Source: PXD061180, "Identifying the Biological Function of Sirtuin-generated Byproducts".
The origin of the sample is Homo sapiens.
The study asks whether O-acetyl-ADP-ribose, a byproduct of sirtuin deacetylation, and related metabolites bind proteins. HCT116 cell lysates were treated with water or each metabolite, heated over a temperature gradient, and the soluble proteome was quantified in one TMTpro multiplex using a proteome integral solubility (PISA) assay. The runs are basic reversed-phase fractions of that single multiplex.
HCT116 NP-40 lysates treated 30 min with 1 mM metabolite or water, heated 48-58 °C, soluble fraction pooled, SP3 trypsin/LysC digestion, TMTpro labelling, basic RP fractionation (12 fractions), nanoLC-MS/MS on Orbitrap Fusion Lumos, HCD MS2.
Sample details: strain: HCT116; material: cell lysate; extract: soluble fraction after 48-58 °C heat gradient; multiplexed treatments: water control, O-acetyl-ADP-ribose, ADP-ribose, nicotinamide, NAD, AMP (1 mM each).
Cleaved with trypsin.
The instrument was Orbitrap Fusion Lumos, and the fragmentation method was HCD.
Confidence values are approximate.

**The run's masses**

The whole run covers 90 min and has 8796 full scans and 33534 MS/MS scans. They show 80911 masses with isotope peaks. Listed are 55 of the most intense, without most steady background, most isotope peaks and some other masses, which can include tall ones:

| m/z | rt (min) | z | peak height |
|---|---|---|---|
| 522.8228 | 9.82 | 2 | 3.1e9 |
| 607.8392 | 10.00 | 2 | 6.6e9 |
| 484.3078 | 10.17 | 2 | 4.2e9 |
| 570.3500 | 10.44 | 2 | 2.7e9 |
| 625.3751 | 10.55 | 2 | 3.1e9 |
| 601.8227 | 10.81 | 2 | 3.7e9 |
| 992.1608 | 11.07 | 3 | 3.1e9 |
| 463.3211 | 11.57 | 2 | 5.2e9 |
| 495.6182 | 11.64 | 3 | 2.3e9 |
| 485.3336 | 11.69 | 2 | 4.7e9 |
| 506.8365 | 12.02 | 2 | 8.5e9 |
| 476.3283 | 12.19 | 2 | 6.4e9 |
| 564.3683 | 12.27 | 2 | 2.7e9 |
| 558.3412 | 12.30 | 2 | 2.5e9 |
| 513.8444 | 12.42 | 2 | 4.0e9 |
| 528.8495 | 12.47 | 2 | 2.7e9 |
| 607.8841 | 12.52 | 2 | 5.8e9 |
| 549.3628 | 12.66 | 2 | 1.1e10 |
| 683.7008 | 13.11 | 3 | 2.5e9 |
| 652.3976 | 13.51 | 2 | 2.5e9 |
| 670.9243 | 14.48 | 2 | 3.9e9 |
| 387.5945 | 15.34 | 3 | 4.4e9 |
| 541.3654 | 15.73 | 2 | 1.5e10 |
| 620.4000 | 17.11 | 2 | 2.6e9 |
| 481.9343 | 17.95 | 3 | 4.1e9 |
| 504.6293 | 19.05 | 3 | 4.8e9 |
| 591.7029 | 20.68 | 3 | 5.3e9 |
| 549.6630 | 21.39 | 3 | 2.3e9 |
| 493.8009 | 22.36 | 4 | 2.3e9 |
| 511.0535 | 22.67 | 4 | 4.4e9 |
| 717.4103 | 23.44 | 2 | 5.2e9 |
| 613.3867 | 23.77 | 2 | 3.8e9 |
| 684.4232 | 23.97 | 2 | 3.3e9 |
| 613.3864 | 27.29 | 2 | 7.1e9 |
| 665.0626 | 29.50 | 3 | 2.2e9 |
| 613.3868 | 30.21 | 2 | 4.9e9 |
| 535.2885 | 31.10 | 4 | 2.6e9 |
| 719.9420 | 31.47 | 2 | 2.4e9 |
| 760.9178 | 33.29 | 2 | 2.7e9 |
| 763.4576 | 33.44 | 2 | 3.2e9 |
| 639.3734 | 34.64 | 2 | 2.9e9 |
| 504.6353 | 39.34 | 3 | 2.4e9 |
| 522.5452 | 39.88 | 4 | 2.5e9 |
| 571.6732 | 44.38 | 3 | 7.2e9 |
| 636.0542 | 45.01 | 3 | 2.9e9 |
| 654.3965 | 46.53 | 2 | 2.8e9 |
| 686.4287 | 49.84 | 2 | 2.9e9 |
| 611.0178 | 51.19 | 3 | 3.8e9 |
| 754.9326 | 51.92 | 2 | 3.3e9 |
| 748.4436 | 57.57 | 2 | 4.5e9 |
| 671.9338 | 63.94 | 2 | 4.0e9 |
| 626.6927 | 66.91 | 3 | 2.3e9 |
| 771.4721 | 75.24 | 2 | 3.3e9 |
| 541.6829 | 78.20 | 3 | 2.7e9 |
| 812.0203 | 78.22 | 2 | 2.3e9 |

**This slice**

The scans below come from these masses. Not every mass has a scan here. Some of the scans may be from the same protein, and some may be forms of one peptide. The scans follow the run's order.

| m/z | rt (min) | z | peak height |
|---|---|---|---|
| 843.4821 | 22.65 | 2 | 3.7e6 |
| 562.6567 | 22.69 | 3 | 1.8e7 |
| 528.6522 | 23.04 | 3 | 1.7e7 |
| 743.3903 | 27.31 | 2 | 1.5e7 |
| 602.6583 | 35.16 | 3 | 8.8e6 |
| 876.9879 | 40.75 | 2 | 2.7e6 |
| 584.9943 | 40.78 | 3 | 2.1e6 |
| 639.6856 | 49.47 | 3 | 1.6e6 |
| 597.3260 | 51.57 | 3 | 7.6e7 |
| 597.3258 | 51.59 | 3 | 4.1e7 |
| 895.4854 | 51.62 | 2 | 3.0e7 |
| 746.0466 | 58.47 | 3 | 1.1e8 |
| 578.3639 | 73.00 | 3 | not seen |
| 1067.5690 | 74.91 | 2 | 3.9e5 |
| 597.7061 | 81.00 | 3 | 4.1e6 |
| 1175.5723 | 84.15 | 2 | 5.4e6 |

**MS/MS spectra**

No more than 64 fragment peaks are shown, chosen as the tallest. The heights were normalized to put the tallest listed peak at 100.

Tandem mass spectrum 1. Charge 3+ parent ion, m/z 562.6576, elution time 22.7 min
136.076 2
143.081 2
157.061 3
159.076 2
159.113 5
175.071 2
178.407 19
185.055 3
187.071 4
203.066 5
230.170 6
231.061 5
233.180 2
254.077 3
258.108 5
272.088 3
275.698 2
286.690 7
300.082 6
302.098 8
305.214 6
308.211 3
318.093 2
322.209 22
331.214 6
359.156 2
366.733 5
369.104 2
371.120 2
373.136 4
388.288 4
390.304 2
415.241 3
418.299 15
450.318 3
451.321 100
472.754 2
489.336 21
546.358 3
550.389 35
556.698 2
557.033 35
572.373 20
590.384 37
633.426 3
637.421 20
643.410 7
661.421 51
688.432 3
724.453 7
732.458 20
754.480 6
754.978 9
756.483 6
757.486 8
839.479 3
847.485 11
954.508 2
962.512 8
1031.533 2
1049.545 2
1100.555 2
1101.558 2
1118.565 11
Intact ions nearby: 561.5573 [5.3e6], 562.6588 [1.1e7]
Rank 1: (+304.21)-LATAADDSSVK(+304.21) - 99%
From: Pre-mRNA-processing factor 19 (PRPF19, Q9UMS4)
Marked peaks:
AA internal	143.081
SS-H2O internal	157.061
AD-CO internal	159.076
SS internal	175.071
DS-H2O internal	185.055
AD internal	187.071
DS internal	203.066
DD internal	231.061
AAD internal	258.108
y2^2	275.698
DDS-H2O internal	300.082
ADD internal	302.098
intact tag	305.214
DDS internal	318.093
TAAD internal	359.156
AADD internal	373.136
a1	390.304
b1	418.299
y1	451.321
b2	489.336
y2	550.389
b3-H2O	572.373
b3	590.384
a4	633.426
y3	637.421
b4-H2O	643.410
b4	661.421
y4	724.453
b5	732.458
y5	839.479
b6	847.485
y6	954.508
b7	962.512
b8-H2O	1031.533
b8	1049.545
b9-H2O	1118.565

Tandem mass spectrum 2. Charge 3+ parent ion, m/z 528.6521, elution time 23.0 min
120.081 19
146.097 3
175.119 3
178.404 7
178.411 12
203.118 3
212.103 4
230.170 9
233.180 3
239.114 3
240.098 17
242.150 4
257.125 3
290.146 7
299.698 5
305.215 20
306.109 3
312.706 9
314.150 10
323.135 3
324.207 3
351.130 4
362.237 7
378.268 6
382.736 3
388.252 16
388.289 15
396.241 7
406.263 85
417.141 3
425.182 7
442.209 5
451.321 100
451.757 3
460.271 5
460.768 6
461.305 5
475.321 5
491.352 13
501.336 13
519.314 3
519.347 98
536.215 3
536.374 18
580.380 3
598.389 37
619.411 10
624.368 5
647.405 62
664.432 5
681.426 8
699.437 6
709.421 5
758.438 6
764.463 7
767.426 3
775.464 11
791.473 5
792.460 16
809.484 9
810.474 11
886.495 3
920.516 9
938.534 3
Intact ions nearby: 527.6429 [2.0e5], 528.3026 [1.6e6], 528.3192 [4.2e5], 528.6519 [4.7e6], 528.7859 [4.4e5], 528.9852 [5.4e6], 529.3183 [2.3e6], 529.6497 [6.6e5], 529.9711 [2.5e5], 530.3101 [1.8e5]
Rank 1: (+304.21)-TLQQQT(-18.01)FK(+304.21) - 85%
From: UV excision repair protein RAD23 homolog B (RAD23B, P54727) (or a close relative)
Marked peaks:
imm F	120.081
QT(-18.01) internal	212.103
LQ internal	242.150
QQ internal	257.125
y2^2	299.698
intact tag	305.215
a1	378.268
y4-H2O^2	396.241
b1	406.263
y1	451.321
y5-H2O^2	460.271
y5-H2O^2+i	460.768
a2	491.352
b2-H2O	501.336
b2	519.347
y2-H2O	580.380
y2	598.389
a3	619.411
b3	647.405
y3	681.426
b4-NH3	758.438
b4	775.464
y4-H2O	791.473
y4-NH3	792.460
y4	809.484
b5-NH3	886.495
y5-NH3	920.516

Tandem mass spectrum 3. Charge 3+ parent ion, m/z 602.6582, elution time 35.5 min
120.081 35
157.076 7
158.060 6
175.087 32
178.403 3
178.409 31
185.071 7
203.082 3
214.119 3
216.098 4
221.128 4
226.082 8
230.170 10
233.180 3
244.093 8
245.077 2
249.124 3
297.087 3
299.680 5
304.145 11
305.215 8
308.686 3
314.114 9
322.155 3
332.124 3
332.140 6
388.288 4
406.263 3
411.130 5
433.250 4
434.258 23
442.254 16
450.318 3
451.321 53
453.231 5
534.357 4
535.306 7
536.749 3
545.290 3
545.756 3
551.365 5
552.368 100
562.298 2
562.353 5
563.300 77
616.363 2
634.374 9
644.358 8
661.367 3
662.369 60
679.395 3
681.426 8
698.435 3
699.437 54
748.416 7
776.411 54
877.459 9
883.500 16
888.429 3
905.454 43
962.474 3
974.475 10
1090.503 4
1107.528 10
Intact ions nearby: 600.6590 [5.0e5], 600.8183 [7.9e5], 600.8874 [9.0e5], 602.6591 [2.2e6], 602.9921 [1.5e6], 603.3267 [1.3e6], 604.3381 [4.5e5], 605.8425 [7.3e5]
Rank 1: (+304.21)-EEVNEW(+15.99)FTK(+304.21) - 90%
From: mRNA turnover protein 4 homolog (MRTO4, Q9UKD2)
Marked peaks:
imm F	120.081
VN internal	214.119
NE-CO internal	216.098
FT-CO internal	221.128
NE-H2O internal	226.082
NE internal	244.093
FT internal	249.124
intact tag	305.215
EW(+15.99)-H2O internal	314.114
EW(+15.99) internal	332.124
a1	406.263
b1	434.258
y4-H2O^2	442.254
y1	451.321
y2-H2O	534.357
a2	535.306
b2-H2O	545.290
y2	552.368
b2	563.300
a3	634.374
b3-H2O	644.358
b3	662.369
y3-H2O	681.426
y3	699.437
a4	748.416
b4	776.411
a5	877.459
y4-H2O	883.500
b5-NH3	888.429
b5	905.454
b6-NH3	1090.503
b6	1107.528

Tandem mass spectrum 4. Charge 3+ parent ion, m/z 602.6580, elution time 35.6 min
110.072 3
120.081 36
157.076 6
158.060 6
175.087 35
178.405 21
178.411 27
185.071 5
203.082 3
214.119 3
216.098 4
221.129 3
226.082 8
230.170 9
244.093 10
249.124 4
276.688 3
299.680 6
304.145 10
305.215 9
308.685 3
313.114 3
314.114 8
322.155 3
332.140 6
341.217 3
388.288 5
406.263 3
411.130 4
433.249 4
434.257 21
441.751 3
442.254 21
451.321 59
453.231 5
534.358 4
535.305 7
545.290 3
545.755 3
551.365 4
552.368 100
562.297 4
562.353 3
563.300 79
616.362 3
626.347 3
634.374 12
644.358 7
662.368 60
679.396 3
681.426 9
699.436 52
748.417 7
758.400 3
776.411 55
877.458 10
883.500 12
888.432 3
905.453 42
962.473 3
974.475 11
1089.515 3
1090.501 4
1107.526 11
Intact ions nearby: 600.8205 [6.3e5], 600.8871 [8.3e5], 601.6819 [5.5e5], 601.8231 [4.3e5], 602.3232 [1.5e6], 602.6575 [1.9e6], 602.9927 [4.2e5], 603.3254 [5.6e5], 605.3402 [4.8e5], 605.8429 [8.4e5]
Same precursor as scan 3 and at about the same time. Recurring here: scan 3's b2, b3, b4, b5, b6, y1, y2 and y3.
Rank 1: (+304.21)-EEVNEW(+15.99)FTK(+304.21) - 90%
From: mRNA turnover protein 4 homolog (MRTO4, Q9UKD2)
Marked peaks:
imm F	120.081
VN internal	214.119
NE-CO internal	216.098
FT-CO internal	221.129
NE-H2O internal	226.082
NE internal	244.093
FT internal	249.124
y2^2	276.688
intact tag	305.215
y3-H2O^2	341.217
a1	406.263
b1	434.257
y4-H2O^2	442.254
y1	451.321
y2-H2O	534.358
a2	535.305
b2-H2O	545.290
y2	552.368
b2	563.300
a3	634.374
b3-H2O	644.358
b3	662.368
y3-H2O	681.426
y3	699.436
a4	748.417
b4-H2O	758.400
b4	776.411
a5	877.458
y4-H2O	883.500
b5-NH3	888.432
b5	905.453
b6-H2O	1089.515
b6-NH3	1090.501
b6	1107.526

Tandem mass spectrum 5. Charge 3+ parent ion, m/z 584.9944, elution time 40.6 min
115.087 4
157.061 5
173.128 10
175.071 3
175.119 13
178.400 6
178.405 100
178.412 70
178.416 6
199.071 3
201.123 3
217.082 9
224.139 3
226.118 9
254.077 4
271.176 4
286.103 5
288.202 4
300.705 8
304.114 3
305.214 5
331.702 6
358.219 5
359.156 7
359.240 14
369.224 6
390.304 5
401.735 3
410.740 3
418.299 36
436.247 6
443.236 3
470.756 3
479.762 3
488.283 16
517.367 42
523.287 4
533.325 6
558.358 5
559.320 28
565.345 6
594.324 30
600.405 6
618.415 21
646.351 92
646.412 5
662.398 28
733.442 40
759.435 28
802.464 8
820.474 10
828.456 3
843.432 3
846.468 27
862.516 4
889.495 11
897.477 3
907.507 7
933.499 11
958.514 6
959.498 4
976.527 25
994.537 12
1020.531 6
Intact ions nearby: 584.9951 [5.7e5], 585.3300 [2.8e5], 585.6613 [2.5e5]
Rank 1: (+304.21)-IVTDSSSLSAEAIR - 99%
From: Spectrin beta chain, non-erythrocytic 1 (SPTBN1, Q01082)
Marked peaks:
SS-H2O internal	157.061
VT-CO internal	173.128
SS internal	175.071
y1	175.119
TD-H2O internal	199.071
VT internal	201.123
TD internal	217.082
y2-NH3	271.176
TDS-H2O internal	286.103
y2	288.202
TDS internal	304.114
intact tag	305.214
SAEA internal	359.156
y3	359.240
a1	390.304
b1	418.299
y4	488.283
b2	517.367
y5	559.320
b3-H2O	600.405
b3	618.415
y6	646.351
b4	733.442
y7	759.435
b5-H2O	802.464
b5	820.474
y8-H2O	828.456
y8	846.468
b6-H2O	889.495
b6	907.507
y9	933.499
b7-H2O	976.527
b7	994.537
y10	1020.531

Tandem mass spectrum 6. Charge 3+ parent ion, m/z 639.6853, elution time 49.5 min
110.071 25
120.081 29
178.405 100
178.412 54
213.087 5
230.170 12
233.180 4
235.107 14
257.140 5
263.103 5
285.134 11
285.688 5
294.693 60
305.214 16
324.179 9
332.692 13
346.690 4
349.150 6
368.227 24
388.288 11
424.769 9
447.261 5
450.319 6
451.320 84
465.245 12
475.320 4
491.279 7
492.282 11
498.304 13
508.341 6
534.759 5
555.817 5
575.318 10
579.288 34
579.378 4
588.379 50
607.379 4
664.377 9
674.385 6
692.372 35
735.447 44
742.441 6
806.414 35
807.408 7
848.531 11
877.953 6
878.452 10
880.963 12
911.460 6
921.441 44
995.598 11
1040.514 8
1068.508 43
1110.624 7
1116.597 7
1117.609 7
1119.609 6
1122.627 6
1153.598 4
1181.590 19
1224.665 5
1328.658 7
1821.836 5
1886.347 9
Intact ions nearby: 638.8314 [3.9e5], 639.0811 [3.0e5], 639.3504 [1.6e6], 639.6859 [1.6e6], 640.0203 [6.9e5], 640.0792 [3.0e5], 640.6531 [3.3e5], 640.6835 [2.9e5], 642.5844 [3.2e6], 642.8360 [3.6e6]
Rank 1: (+304.21)-C(+57.02)NINN(+0.98)FIFHK(+304.21) via the M+1 peak - 90%
From: Protein kinase C delta type (PRKCD, Q05655)
Marked peaks:
imm H	110.071
imm F	120.081
N(+0.98)F-CO internal	235.107
FH-CO internal	257.140
N(+0.98)F internal	263.103
FH internal	285.134
y2^2	294.693
intact tag	305.214
y3^2	368.227
y4^2	424.769
y1	451.320
b1	465.245
y5^2	498.304
y6^2	555.817
b2	579.288
y2	588.379
a3	664.377
b3	692.372
y3	735.447
b4	806.414
y4	848.531
b5	921.441
y5	995.598
a6	1040.514
b6	1068.508
y6	1110.624
a7	1153.598
b7	1181.590
y7	1224.665
b8	1328.658

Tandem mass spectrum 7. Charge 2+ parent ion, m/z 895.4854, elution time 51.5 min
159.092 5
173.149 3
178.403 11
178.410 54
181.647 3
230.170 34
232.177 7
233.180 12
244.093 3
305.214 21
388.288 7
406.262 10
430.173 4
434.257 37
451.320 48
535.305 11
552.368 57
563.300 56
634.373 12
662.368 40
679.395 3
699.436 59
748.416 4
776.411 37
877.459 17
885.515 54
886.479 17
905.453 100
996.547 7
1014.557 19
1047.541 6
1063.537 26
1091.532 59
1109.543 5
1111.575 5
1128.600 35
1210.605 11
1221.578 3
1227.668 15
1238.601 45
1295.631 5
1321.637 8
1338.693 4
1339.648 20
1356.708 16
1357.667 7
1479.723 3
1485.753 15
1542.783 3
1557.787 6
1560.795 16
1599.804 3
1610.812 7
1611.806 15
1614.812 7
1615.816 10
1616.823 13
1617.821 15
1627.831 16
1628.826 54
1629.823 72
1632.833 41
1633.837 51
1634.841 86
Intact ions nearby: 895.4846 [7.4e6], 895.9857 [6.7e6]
Against scan 4, this peptide measures about 16.00 Da lighter. Recurring here: scan 4's b1, b2, b3, b4, b5, y1, y2 and y3. Moved by the same mass: scan 4's b6 to 1091.532.
Rank 1: (+304.21)-EEVNEWFTK(+304.21) - 99%
From: mRNA turnover protein 4 homolog (MRTO4, Q9UKD2)
Marked peaks:
imm W	159.092
NE internal	244.093
intact tag	305.214
a1	406.262
NEW internal	430.173
b1	434.257
y1	451.320
a2	535.305
y2	552.368
b2	563.300
a3	634.373
b3	662.368
y3	699.436
a4	748.416
b4	776.411
a5	877.459
y4	885.515
parent-H2O^2	886.479
b5	905.453
y5-H2O	996.547
y5	1014.557
a6	1063.537
b6	1091.532
y6-NH3	1111.575
y6	1128.600
a7	1210.605
b7-NH3	1221.578
y7	1227.668
b7	1238.601
b8-H2O	1321.637
y8-H2O	1338.693
b8	1339.648
y8	1356.708

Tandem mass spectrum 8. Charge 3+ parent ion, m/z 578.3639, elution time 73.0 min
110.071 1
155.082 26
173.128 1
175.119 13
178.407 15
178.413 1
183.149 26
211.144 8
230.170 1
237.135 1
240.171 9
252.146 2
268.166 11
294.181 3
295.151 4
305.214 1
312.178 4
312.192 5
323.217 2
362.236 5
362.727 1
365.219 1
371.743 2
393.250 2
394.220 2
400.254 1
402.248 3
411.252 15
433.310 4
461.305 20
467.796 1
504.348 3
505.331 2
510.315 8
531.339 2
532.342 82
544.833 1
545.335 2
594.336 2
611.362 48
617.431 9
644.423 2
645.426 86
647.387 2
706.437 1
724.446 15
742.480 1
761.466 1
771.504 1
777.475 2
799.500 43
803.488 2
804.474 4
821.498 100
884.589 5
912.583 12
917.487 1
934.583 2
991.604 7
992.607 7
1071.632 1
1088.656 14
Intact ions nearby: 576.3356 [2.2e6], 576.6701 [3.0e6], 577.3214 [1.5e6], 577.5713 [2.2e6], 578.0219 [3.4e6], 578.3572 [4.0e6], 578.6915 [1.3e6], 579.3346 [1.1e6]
Rank 1: no reliable match

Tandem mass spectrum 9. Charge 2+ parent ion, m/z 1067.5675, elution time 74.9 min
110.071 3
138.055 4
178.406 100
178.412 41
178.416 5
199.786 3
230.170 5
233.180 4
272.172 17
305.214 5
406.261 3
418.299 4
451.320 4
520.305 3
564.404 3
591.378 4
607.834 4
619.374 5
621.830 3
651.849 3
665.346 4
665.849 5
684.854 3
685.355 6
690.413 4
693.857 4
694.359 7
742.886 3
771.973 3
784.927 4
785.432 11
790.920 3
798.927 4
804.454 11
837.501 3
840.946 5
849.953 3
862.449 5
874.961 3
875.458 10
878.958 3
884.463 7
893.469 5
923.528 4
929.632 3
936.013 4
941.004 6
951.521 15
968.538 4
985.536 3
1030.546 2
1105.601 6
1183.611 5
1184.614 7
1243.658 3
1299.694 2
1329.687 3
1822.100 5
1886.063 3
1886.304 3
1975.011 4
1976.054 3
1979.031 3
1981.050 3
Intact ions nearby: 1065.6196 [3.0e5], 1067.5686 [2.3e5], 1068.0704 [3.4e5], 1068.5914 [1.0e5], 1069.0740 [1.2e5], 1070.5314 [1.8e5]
Rank 1: (+304.21)-TNVANFPGHSGPITSIAF - 99%
From: Pre-mRNA-processing factor 19 (PRPF19, Q9UMS4)
Marked peaks:
imm H	110.071
intact tag	305.214
b1	406.261
b2	520.305
a3	591.378
b3	619.374
b9^2	621.830
b10^2	665.346
y13^2	665.849
b11-H2O^2	684.854
b4	690.413
b11^2	693.857
b13^2	798.927
b5	804.454
a6	923.528
b16-NH3^2	941.004
b6	951.521
b8	1105.601
y12	1183.611
y12+i	1184.614
b10	1329.687

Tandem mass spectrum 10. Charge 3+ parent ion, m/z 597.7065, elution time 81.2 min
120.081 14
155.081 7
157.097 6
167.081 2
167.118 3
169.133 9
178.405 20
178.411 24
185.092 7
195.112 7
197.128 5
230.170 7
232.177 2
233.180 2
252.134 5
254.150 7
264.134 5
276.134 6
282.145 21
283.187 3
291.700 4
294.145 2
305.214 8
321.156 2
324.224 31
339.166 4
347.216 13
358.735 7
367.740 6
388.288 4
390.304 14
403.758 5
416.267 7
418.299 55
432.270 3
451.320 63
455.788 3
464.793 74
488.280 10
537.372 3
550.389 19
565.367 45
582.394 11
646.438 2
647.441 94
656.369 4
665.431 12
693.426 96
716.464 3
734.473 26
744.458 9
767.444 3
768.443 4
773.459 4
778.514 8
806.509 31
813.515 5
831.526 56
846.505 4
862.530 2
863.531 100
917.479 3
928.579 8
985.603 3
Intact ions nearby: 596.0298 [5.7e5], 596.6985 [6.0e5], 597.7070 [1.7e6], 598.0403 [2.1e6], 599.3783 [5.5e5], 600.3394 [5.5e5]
Rank 1: (+304.21)-LFQLGPPSPVK(+304.21) - 99%
From: Securin (PTTG1, O95997) (or a close relative)
Marked peaks:
imm F	120.081
GP internal	155.081
PS-CO internal	157.097
PS-H2O internal	167.081
PP-CO internal	167.118
PV-CO internal	169.133
PS internal	185.092
PP internal	195.112
PV internal	197.128
GPP internal	252.134
PPS-H2O internal	264.134
FQ internal	276.134
PPS internal	282.145
intact tag	305.214
y3^2	324.224
GPPS internal	339.166
y4-H2O^2	358.735
y4^2	367.740
a1	390.304
y5^2	416.267
b1	418.299
y1	451.320
y6-H2O^2	455.788
y6^2	464.793
a2	537.372
y2	550.389
b2	565.367
y3	647.441
a3	665.431
b3	693.426
y4-H2O	716.464
y4	734.473
a4	778.514
b4	806.509
y5-H2O	813.515
y5	831.526
b5-NH3	846.505
b5	863.531
y6	928.579
y7	985.603

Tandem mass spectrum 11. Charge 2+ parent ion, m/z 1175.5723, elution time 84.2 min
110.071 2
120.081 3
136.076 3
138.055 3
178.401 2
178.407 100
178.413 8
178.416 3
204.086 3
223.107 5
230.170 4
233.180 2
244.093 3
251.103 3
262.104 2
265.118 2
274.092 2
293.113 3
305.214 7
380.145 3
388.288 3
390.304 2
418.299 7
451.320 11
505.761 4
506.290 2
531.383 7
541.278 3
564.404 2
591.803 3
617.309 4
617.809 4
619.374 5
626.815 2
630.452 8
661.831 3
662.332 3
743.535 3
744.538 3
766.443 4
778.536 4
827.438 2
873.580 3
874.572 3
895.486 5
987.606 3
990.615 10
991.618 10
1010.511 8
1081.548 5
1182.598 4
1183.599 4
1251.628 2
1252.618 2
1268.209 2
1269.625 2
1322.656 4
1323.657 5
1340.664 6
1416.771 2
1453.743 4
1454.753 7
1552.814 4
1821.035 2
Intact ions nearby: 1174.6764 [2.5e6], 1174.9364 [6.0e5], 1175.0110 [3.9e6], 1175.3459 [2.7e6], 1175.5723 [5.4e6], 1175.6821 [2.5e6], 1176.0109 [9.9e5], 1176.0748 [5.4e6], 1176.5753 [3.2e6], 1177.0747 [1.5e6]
Rank 1: (+304.21)-SNLFEDATSALVTGQSYEN - 99%
From: UV excision repair protein RAD23 homolog B (RAD23B, P54727)
Marked peaks:
imm F	120.081
imm Y	136.076
y2-H2O	244.093
y2	262.104
intact tag	305.214
SYE internal	380.145
b2	506.290
b3	619.374
b4	766.443
b5	895.486
b6	1010.511
b7	1081.548
b8	1182.598
b8+i	1183.599
b9-H2O	1251.628
b9	1269.625
b10-H2O	1322.656
b10-H2O+i	1323.657
b10	1340.664
b11	1453.743
b11+i	1454.753
b12	1552.814

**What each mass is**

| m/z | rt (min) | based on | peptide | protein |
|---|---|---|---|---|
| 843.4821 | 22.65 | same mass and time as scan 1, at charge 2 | (+304.21)-LATAADDSSVK(+304.21) | PRPF19 |
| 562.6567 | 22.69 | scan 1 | (+304.21)-LATAADDSSVK(+304.21) | PRPF19 |
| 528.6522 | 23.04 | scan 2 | (+304.21)-TLQQQT(-18.01)FK(+304.21) | RAD23B (or a close relative) |
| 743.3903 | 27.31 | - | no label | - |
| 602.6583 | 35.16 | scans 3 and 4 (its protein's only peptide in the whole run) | (+304.21)-EEVNEW(+15.99)FTK(+304.21) | MRTO4 (rests on one peptide) |
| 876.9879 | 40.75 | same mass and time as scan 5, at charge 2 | (+304.21)-IVTDSSSLSAEAIR | SPTBN1 |
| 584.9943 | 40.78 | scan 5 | (+304.21)-IVTDSSSLSAEAIR | SPTBN1 |
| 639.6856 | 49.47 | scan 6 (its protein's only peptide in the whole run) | (+304.21)-C(+57.02)NINN(+0.98)FIFHK(+304.21) via the M+1 peak | PRKCD (rests on one peptide) |
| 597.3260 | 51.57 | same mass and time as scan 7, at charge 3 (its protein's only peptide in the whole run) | (+304.21)-EEVNEWFTK(+304.21) | MRTO4 (rests on one peptide) |
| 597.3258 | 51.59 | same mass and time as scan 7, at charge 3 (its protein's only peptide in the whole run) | (+304.21)-EEVNEWFTK(+304.21) | MRTO4 (rests on one peptide) |
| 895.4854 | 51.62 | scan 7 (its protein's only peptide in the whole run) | (+304.21)-EEVNEWFTK(+304.21) | MRTO4 (rests on one peptide) |
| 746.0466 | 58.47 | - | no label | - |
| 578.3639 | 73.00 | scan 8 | no label | - |
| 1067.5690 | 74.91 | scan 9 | (+304.21)-TNVANFPGHSGPITSIAF | PRPF19 |
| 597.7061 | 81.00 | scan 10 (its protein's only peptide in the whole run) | (+304.21)-LFQLGPPSPVK(+304.21) | PTTG1 (or a close relative) (rests on one peptide) |
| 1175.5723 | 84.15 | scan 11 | (+304.21)-SNLFEDATSALVTGQSYEN | RAD23B |

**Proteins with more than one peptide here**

- Scans 1 and 9: 2 peptides of Pre-mRNA-processing factor 19 (PRPF19, Q9UMS4). These scans cover residues 383-400 and 407-417 of its 504 residues.
- Scans 2 and 11: 2 peptides of UV excision repair protein RAD23 homolog B (RAD23B, P54727). These scans cover residues 7-14 and 174-192 of its 409 residues. 1 of the peptides could also come from a close relative.